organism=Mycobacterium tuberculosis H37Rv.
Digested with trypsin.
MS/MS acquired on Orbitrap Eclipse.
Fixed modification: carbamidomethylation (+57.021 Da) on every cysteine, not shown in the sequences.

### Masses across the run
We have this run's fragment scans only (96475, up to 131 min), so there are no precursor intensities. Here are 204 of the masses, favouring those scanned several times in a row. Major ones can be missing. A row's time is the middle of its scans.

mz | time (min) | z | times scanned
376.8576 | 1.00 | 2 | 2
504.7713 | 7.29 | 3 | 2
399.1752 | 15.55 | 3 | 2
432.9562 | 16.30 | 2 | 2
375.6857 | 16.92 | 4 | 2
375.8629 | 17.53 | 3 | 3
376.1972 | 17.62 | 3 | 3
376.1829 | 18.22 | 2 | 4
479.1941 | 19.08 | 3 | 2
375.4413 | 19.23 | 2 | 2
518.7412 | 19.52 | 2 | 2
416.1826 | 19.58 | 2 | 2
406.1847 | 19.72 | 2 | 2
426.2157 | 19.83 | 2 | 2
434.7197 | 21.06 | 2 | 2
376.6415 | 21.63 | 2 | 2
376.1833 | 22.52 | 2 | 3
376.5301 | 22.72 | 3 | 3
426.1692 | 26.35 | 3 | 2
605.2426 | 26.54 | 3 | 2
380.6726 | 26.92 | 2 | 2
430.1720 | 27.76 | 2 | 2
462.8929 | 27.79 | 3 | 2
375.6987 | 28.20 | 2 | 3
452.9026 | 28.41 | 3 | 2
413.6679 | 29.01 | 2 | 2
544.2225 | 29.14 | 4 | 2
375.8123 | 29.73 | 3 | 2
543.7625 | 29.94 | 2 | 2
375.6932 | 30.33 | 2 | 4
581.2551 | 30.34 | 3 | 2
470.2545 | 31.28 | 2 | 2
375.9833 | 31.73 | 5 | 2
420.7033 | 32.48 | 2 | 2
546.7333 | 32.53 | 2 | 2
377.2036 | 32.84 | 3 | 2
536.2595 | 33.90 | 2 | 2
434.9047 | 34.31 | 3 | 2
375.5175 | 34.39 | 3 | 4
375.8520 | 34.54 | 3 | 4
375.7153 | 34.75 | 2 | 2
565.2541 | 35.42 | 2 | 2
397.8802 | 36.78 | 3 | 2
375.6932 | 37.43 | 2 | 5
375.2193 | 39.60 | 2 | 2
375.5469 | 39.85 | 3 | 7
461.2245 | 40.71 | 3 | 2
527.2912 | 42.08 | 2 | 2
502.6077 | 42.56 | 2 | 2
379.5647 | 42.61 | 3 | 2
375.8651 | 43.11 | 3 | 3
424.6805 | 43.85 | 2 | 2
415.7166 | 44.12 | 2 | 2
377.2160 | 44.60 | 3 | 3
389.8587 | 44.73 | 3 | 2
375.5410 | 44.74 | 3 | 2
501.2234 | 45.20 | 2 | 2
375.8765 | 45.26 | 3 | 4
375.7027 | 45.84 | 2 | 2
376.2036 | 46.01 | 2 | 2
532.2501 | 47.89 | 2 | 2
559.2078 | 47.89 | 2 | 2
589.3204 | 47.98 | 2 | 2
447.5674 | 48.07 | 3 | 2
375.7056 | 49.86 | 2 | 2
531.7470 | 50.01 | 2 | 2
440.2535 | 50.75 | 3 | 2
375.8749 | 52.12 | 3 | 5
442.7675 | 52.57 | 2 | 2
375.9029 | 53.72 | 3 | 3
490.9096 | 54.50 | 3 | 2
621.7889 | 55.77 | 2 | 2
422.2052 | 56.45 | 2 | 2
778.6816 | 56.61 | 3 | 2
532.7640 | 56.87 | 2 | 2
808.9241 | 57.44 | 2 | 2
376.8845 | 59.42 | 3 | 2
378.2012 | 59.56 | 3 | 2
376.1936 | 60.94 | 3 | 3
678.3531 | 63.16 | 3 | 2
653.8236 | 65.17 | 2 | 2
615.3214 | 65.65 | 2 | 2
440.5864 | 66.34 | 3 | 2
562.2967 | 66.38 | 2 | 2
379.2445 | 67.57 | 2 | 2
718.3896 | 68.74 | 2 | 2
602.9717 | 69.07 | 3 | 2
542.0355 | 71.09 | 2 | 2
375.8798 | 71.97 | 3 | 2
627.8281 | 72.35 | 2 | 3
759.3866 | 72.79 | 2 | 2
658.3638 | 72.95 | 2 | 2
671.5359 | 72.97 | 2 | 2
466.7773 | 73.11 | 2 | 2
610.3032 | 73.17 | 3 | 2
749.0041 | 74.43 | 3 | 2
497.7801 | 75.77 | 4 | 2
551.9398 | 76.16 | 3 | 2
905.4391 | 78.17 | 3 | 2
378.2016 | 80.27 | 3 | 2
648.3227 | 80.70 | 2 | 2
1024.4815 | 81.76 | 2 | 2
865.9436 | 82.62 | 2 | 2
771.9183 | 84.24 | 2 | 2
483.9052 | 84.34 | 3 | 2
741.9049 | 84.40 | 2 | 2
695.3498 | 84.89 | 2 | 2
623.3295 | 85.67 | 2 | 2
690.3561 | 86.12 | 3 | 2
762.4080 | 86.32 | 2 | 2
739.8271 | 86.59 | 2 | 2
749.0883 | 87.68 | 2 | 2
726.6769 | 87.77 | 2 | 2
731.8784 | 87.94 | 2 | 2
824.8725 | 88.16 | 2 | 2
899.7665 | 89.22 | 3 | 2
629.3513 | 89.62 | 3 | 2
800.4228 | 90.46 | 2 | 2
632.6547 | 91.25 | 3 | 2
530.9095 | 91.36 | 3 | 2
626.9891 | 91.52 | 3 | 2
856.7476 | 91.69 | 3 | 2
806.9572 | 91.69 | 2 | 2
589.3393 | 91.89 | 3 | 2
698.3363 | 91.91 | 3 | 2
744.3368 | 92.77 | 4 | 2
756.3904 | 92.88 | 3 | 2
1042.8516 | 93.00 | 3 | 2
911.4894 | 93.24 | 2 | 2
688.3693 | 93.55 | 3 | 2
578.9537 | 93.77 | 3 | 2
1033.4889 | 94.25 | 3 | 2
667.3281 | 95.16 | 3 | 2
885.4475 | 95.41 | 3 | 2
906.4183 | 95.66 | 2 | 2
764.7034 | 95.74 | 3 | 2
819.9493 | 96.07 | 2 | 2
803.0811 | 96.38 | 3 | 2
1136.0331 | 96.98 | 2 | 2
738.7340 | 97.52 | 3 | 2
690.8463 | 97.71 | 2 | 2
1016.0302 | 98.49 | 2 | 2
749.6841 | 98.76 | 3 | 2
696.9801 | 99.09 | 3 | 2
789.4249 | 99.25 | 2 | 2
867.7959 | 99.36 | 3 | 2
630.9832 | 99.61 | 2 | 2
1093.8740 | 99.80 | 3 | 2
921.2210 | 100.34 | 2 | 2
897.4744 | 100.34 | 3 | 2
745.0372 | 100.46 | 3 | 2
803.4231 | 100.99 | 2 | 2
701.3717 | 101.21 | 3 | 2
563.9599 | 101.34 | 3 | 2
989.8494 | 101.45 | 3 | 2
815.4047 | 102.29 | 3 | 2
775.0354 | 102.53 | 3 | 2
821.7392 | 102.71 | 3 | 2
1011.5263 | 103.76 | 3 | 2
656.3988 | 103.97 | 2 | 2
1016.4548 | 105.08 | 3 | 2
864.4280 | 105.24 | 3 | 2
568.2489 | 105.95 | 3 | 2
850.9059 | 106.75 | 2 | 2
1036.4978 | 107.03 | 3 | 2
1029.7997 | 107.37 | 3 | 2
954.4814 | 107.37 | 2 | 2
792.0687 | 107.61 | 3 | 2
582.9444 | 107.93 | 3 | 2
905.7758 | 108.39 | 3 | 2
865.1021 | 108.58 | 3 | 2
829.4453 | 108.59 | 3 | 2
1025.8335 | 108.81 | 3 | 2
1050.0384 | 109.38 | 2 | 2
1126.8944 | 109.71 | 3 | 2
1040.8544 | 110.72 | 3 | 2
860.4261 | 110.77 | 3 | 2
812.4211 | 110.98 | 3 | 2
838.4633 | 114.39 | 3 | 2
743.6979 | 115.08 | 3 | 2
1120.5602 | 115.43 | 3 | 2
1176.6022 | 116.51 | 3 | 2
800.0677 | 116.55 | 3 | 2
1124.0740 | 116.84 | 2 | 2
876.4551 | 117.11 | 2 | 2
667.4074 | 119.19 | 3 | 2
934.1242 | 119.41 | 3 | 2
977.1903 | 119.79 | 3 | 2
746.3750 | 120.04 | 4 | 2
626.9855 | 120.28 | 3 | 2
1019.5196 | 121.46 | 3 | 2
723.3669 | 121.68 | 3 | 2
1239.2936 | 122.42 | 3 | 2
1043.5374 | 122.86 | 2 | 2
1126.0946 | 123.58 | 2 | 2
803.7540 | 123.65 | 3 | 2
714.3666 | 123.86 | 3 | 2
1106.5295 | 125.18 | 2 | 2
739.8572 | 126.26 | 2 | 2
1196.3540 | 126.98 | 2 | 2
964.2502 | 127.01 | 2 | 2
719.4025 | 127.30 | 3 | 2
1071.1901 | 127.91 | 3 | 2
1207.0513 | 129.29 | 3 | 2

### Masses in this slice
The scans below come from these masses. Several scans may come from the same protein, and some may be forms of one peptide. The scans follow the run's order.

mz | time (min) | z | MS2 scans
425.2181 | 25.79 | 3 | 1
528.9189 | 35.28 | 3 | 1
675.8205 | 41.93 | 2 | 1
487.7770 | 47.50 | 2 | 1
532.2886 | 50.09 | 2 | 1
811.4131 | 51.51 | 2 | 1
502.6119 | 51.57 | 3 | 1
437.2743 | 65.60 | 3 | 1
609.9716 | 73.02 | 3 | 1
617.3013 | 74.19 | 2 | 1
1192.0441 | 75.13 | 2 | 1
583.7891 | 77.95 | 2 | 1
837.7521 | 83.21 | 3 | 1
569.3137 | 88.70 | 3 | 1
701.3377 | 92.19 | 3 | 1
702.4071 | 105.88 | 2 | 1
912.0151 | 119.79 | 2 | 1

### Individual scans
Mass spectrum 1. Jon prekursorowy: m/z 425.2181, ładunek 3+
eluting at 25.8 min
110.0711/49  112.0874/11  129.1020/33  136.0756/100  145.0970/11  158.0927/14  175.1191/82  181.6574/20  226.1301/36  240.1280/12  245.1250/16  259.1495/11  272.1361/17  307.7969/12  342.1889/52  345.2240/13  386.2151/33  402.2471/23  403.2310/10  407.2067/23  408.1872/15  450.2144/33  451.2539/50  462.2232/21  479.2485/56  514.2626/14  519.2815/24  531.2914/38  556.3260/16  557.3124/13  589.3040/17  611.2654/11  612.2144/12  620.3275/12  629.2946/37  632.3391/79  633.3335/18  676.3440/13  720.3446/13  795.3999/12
Call: RANHYTELNR, firm, 99%
Protein: Uncharacterized protein Rv0501 (Rv0501, P9WKT3)
Matched peaks: imm H at 110.0711 | imm R-NH3 at 112.0874 | imm Y at 136.0756 | y1-NH3 at 158.0927 | y1 at 175.1191 | b4++ at 240.1280 | y2-NH3 at 272.1361 | b3 at 342.1889 | y3 at 402.2471 | a4 at 451.2539 | b4-NH3 at 462.2232 | b4 at 479.2485 | y4-NH3 at 514.2626 | y4 at 531.2914 | y5 at 632.3391 | y6 at 795.3999

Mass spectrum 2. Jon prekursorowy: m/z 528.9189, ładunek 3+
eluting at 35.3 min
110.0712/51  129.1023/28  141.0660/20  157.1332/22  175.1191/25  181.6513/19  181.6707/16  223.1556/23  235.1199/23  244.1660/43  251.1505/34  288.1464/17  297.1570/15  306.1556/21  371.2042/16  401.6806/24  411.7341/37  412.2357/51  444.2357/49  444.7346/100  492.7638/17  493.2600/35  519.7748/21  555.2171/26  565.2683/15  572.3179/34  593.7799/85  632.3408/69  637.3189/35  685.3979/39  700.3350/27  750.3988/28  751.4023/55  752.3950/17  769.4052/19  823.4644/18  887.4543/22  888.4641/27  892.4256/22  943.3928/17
Call: GGAGGVGGSSEHPQYPK, good, 90%
Protein: Uncharacterized protein Rv0501 (Rv0501, P9WKT3)
Matched peaks: imm H at 110.0712 | y1-H2O at 129.1023 | y2 at 244.1660 | y10++ at 565.2683 | y11++ at 593.7799 | y5 at 632.3408 | y14++ at 700.3350 | y6 at 769.4052

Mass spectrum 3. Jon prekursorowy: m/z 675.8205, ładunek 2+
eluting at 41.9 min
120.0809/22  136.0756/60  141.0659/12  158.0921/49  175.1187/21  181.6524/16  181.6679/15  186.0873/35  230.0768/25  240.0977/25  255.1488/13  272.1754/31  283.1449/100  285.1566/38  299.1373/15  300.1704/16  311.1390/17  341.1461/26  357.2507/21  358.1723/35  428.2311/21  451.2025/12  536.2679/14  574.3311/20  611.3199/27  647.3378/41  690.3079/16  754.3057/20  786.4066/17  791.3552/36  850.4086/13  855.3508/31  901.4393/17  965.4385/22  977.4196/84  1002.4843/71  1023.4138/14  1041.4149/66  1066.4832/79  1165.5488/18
Call: NAVTDEM[Oxidation]SAQLR, firm, 99%
Protein: Probable enoyl-CoA hydratase EchA14 (echA14, P9WNN5)
Matched peaks: a2 at 158.0921 | y1 at 175.1187 | b2 at 186.0873 | b3 at 285.1566 | y5 at 574.3311 | y7-CH4SO at 786.4066 | y7 at 850.4086 | y8-CH4SO at 901.4393 | y8 at 965.4385 | y9-CH4SO at 1002.4843 | y9 at 1066.4832 | y10 at 1165.5488

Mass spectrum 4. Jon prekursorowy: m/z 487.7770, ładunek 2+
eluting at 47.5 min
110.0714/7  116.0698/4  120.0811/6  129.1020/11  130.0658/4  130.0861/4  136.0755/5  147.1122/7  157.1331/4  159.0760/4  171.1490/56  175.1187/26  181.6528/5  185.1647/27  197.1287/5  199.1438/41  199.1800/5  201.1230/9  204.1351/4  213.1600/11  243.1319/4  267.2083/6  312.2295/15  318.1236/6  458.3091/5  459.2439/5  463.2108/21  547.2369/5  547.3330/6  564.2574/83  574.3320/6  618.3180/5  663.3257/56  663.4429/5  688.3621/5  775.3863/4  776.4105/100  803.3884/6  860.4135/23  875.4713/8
Call: VVLVTGACR, firm, 99%
Protein: Uncharacterized protein Rv0501 (Rv0501, P9WKT3)
Matched peaks: int. TG at 159.0760 | a2 at 171.1490 | y1 at 175.1187 | int. VL-CO at 185.1647 | b2 at 199.1438 | int. VT at 201.1230 | int. VL at 213.1600 | b3 at 312.2295 | y2-NH3 at 318.1236 | y4 at 463.2108 | y5-NH3 at 547.2369 | y5 at 564.2574 | y6 at 663.3257 | y7 at 776.4105 | y8 at 875.4713

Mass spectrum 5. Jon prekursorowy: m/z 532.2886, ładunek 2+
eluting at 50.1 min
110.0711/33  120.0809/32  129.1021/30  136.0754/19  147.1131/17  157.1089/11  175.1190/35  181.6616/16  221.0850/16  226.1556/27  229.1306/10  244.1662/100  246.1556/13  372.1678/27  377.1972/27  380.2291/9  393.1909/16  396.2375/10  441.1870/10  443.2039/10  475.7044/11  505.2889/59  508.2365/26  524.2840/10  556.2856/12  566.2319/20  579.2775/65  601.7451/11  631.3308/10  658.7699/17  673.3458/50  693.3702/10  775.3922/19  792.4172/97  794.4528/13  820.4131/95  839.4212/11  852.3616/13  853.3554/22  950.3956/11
Call: RPFSQGFPK, fair, 70%
Protein: Uncharacterized protein Rv0501 (Rv0501, P9WKT3), if the peptide is right
Matched peaks: imm F at 120.0809 | y1-H2O at 129.1021 | y1 at 147.1131 | y2-H2O at 226.1556 | y2 at 244.1662 | b6 at 673.3458 | y7-H2O at 792.4172 | b7 at 820.4131
Probable co-eluting peptide: AYHAM[Oxidation]SSTHEANTMAMMAR/4 at m/z 532.48, with y1 at 175.1190 | y2 at 246.1556 | b3 at 372.1678 | y3 at 377.1972 | b4 at 443.2039 | y4 at 508.2365 | y5 at 579.2775

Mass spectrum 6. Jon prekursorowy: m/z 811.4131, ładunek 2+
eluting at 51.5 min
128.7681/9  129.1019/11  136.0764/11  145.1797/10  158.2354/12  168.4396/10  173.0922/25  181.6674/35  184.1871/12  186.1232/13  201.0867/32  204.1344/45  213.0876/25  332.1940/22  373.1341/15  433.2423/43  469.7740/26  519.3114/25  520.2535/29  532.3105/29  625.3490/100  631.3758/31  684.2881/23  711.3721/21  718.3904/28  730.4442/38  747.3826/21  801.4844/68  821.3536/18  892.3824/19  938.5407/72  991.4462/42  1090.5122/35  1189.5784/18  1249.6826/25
Call: AEGDPDVHAVVVTGAGK, firm, 99%
Protein: Probable enoyl-CoA hydratase EchA14 (echA14, P9WNN5)
Matched peaks: y1-H2O at 129.1019 | a2 at 173.0922 | y2-H2O at 186.1232 | b2 at 201.0867 | y2 at 204.1344 | int. DP at 213.0876 | y4 at 332.1940 | b4 at 373.1341 | y5 at 433.2423 | y10++ at 469.7740 | y11++ at 519.3114 | int. PDVHA at 520.2535 | y6 at 532.3105 | y13++ at 625.3490 | y7 at 631.3758 | b7 at 684.2881 | y15++ at 711.3721 | y8 at 730.4442 | y9 at 801.4844 | b8 at 821.3536 | b9 at 892.3824 | y10 at 938.5407 | b10 at 991.4462 | b11 at 1090.5122 | b12 at 1189.5784 | y13 at 1249.6826

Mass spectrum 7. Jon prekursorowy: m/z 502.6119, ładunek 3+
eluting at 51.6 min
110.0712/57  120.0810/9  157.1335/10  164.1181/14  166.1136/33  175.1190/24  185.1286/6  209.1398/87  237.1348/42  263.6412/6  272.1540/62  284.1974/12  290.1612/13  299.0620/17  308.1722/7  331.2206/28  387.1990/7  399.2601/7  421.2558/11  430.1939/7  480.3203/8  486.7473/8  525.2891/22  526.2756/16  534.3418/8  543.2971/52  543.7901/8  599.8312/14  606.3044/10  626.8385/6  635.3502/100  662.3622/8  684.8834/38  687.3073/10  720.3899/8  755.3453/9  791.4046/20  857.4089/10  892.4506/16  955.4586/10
Call: HVALITVNDPDRR, firm, 99%
Protein: Probable enoyl-CoA hydratase EchA14 (echA14, P9WNN5)
Matched peaks: imm H at 110.0712 | int. AL-CO at 157.1335 | y2++ at 166.1136 | y1 at 175.1190 | int. AL at 185.1286 | a2 at 209.1398 | b2 at 237.1348 | y4-NH3++ at 263.6412 | y4++ at 272.1540 | int. VAL at 284.1974 | b3-H2O at 290.1612 | b3 at 308.1722 | y2 at 331.2206 | int. ALIT at 399.2601 | b4 at 421.2558 | int. TVND at 430.1939 | y8++ at 486.7473 | y4-H2O at 525.2891 | y4-NH3 at 526.2756 | b5 at 534.3418 | y4 at 543.2971 | y10++ at 599.8312 | y11-NH3++ at 626.8385 | y11++ at 635.3502 | y12++ at 684.8834 | y6-NH3 at 755.3453 | y8-NH3 at 955.4586

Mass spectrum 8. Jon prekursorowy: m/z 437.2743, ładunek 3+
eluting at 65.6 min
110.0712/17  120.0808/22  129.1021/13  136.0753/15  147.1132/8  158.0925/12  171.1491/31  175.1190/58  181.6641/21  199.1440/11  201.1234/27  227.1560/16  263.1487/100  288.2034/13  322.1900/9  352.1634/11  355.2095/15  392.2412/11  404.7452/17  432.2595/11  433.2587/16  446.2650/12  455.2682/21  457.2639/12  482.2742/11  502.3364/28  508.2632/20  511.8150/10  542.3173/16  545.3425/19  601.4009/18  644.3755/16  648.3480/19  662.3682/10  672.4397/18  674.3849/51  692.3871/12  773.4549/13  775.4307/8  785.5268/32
Call: RRPDIAVTILR, firm, 99%
Protein: Uncharacterized protein Rv0501 (Rv0501, P9WKT3)
Matched peaks: y1-NH3 at 158.0925 | y1 at 175.1190 | int. VT at 201.1234 | b4++ at 263.1487 | y2 at 288.2034 | b6++ at 355.2095 | b7++ at 404.7452 | b8-H2O++ at 446.2650 | b8++ at 455.2682 | int. RPDI at 482.2742 | y4 at 502.3364 | b4-NH3 at 508.2632 | b9++ at 511.8150 | y5 at 601.4009 | y6 at 672.4397 | b6-NH3 at 692.3871 | y7 at 785.5268

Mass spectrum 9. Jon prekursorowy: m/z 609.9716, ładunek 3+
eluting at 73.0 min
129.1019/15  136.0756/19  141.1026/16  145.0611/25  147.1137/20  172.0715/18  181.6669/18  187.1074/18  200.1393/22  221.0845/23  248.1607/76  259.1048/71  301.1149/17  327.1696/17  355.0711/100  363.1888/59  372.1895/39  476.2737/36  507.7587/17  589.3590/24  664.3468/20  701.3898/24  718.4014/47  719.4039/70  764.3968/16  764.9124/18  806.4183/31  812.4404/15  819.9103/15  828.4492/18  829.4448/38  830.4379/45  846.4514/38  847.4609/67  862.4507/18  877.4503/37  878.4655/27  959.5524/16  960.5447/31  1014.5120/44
Call: NGEVDTVVHAAAASYAPR, good, 90%
Protein: Uncharacterized protein Rv0501 (Rv0501, P9WKT3)
Matched peaks: imm Y at 136.0756 | b2 at 172.0715 | b3 at 301.1149 | y10++ at 507.7587 | y6 at 664.3468 | y15++ at 764.3968 | y8 at 806.4183 | y16-H2O++ at 819.9103 | y9 at 877.4503 | y10 at 1014.5120
Probable co-eluting peptide: SGNLQELIDTK/2 at m/z 609.32, with b2 at 145.0611 | y1 at 147.1137 | y2 at 248.1607 | b3 at 259.1048 | y3 at 363.1888 | b4 at 372.1895 | y4 at 476.2737 | y5 at 589.3590 | y6 at 718.4014 | y7 at 846.4514

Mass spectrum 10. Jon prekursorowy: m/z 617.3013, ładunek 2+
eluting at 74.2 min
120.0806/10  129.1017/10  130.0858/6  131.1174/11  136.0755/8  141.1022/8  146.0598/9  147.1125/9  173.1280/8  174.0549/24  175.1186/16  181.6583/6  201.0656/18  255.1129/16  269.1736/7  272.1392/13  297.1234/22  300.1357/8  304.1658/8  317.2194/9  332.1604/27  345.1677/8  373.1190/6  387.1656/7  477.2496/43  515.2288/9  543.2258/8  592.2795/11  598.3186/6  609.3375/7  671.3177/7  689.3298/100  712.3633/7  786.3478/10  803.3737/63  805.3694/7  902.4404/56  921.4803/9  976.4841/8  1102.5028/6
Call: EQFAYLSYGR, speculative, 30%
Protein: Uncharacterized protein Rv0501 (Rv0501, P9WKT3), if the peptide is right
Matched peaks: imm F at 120.0806 | imm Y at 136.0755 | y1 at 175.1186 | b3-H2O at 387.1656 | y8 at 976.4841

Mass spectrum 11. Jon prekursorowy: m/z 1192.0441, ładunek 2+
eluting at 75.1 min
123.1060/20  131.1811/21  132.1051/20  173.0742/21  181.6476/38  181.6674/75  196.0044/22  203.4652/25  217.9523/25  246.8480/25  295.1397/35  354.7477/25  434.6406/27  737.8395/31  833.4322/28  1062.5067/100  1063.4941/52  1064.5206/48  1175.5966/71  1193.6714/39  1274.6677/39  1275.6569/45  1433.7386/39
Call: unassigned

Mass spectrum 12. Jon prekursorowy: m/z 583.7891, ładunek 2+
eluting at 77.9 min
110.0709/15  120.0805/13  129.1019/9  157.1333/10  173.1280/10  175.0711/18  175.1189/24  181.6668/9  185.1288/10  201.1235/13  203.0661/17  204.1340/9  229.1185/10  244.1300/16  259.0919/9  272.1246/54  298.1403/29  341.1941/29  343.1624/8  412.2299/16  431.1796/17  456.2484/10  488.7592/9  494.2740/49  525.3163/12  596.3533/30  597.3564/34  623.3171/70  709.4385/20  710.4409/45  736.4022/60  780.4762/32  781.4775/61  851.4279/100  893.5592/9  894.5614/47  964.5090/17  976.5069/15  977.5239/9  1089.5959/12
Call: DSLDIEGYVR, firm, 99%
Protein: Uncharacterized protein Rv0501 (Rv0501, P9WKT3)
Matched peaks: int. SL-CO at 173.1280 | a2 at 175.0711 | y1 at 175.1189 | int. SL at 201.1235 | b2 at 203.0661 | int. LD at 229.1185 | b3-H2O at 298.1403 | b4 at 431.1796 | y4 at 494.2740 | y5 at 623.3171 | y6 at 736.4022 | y7 at 851.4279 | y8 at 964.5090
Probable co-eluting peptide: DGVLAIALAHGK/2 at m/z 582.84, with y2 at 204.1340 | b3 at 272.1246 | y3 at 341.1941 | y4 at 412.2299 | b5 at 456.2484 | y5 at 525.3163 | y6 at 596.3533 | y7 at 709.4385 | y8 at 780.4762 | y9 at 893.5592

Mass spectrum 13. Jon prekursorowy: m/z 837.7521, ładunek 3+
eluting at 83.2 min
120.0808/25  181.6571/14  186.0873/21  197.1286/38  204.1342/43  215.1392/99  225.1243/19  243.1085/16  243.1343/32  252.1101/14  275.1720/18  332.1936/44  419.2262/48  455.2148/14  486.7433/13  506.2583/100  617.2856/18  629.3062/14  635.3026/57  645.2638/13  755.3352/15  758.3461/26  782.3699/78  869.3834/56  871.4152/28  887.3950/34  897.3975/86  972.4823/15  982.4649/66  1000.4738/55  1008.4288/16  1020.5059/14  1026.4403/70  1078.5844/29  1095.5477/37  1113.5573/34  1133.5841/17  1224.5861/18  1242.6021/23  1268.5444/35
Call: no reliable match

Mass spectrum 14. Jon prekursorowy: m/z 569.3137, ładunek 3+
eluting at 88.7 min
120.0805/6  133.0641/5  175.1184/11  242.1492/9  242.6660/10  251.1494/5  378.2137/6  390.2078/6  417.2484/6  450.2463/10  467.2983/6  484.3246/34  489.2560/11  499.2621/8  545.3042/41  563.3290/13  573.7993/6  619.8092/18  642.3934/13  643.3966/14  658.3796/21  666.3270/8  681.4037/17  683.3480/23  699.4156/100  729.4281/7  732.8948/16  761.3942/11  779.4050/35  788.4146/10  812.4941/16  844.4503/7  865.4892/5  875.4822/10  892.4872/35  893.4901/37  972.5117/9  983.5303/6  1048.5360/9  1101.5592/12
Call: LQLLHEQDALGALER, firm, 99%
Protein: Uncharacterized protein Rv0501 (Rv0501, P9WKT3)
Matched peaks: y1 at 175.1184 | b2 at 242.1492 | y3 at 417.2484 | b8++ at 489.2560 | y5 at 545.3042 | y11++ at 619.8092 | y6 at 658.3796 | y7 at 729.4281 | y13++ at 732.8948 | y14-NH3++ at 788.4146 | y8 at 844.4503 | y9 at 972.5117 | b9 at 1048.5360 | y10 at 1101.5592
Probable co-eluting peptide: IAQHISELIGGTPLVR/3 at m/z 568.67, with b4 at 450.2463 | y4 at 484.3246 | b5 at 563.3290 | y6 at 642.3934 | y7 at 699.4156 | b7 at 779.4050 | y8 at 812.4941 | b8 at 892.4872

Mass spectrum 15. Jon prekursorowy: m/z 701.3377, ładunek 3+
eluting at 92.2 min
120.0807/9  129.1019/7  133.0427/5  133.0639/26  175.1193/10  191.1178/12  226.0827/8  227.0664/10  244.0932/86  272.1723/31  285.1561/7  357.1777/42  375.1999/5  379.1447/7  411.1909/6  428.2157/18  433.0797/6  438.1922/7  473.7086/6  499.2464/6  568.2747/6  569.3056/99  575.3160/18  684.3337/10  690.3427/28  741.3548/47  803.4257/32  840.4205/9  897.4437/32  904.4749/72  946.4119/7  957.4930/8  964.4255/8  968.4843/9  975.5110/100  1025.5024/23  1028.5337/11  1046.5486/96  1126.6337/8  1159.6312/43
Call: AFCAGADLSALGAGVGDPAEPR, firm, 99%
Protein: Probable enoyl-CoA hydratase EchA14 (echA14, P9WNN5)
Matched peaks: imm F at 120.0807 | imm C(cam) at 133.0427 | y1 at 175.1193 | a2 at 191.1178 | y2 at 272.1723 | y5++ at 285.1561 | b3 at 379.1447 | y5 at 569.3056 | y6 at 684.3337 | y7 at 741.3548 | y8 at 840.4205 | y9 at 897.4437 | b10-H2O at 946.4119 | b10 at 964.4255 | y10 at 968.4843 | y11 at 1025.5024
Probable co-eluting peptide: DQLAATIDSLAER/2 at m/z 701.86, with b2 at 244.0932 | b3 at 357.1777 | y3 at 375.1999 | b4 at 428.2157 | y5 at 575.3160 | y6 at 690.3427 | y7 at 803.4257 | y8 at 904.4749 | y9 at 975.5110 | b10 at 1028.5337 | y10 at 1046.5486 | y11 at 1159.6312

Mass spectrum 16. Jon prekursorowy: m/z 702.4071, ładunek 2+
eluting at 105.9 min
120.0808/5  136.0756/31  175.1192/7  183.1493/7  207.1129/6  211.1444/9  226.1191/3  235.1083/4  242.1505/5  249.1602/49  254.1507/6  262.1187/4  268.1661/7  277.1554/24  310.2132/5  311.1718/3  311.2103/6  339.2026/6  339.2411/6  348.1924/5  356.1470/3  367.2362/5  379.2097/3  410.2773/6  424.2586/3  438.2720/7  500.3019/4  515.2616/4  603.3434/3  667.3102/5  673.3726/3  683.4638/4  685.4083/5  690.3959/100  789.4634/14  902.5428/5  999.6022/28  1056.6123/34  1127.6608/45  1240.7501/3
Call: YLAGPLVPTIFGR, firm, 99%
Protein: Uncharacterized protein Rv0501 (Rv0501, P9WKT3)
Matched peaks: imm F at 120.0808 | imm Y at 136.0756 | y1 at 175.1192 | int. PL-CO at 183.1493 | int. PL at 211.1444 | int. AGP at 226.1191 | int. LAG at 242.1505 | a2 at 249.1602 | int. GPL at 268.1661 | b2 at 277.1554 | int. PLV at 310.2132 | int. LAGP at 339.2026 | b3 at 348.1924 | int. GPLV at 367.2362 | y3 at 379.2097 | y9++ at 500.3019 | y6-NH3 at 673.3726 | y6 at 690.3959 | y7 at 789.4634 | y8 at 902.5428 | y9 at 999.6022 | y11 at 1127.6608 | y12 at 1240.7501

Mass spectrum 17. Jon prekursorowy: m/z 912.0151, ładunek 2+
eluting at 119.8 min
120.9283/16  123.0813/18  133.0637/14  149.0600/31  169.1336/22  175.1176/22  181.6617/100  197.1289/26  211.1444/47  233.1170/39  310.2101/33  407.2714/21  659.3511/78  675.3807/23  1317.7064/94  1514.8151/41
Call: IPVPVPGFGVWALDSLR, good, 90%
Protein: Uncharacterized protein Rv0501 (Rv0501, P9WKT3)
Matched peaks: int. PV-CO at 169.1336 | y1 at 175.1176 | int. PV at 197.1289 | b2 at 211.1444 | b3 at 310.2101 | b4 at 407.2714 | y12++ at 659.3511 | y12 at 1317.7064

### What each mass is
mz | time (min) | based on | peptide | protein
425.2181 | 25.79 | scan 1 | RANHYTELNR | Rv0501
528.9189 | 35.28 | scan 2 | GGAGGVGGSSEHPQYPK | Rv0501
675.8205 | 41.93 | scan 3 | NAVTDEM[Oxidation]SAQLR | echA14
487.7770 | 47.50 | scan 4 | VVLVTGACR | Rv0501
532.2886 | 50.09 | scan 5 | RPFSQGFPK (uncertain) | Rv0501, if the peptide is right
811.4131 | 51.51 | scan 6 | AEGDPDVHAVVVTGAGK | echA14
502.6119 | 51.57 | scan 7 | HVALITVNDPDRR | echA14
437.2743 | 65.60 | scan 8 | RRPDIAVTILR | Rv0501
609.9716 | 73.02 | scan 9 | NGEVDTVVHAAAASYAPR | Rv0501
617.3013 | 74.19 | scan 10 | EQFAYLSYGR (only a guess) | Rv0501, if the peptide is right
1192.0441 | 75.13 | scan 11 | unassigned | -
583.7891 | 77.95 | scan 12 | DSLDIEGYVR | Rv0501
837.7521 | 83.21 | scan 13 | unassigned | -
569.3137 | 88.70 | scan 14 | LQLLHEQDALGALER | Rv0501
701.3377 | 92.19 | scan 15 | AFCAGADLSALGAGVGDPAEPR | echA14
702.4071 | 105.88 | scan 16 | YLAGPLVPTIFGR | Rv0501
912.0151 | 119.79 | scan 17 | IPVPVPGFGVWALDSLR | Rv0501

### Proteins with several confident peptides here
- Scans 1, 2, 4, 8, 9, 12, 14, 16 and 17: 9 peptides of Uncharacterized protein Rv0501 (Rv0501, P9WKT3). These scans cover residues 8-33, 89-106, 173-182, 187-197, 213-225, 229-243 and 273-299 of its 376 residues. Scans 5 and 10 may belong here too.
- Scans 3, 6, 7 and 15: 4 peptides of Probable enoyl-CoA hydratase EchA14 (echA14, P9WNN5). These scans cover residues 14-38 and 44-82 of its 256 residues.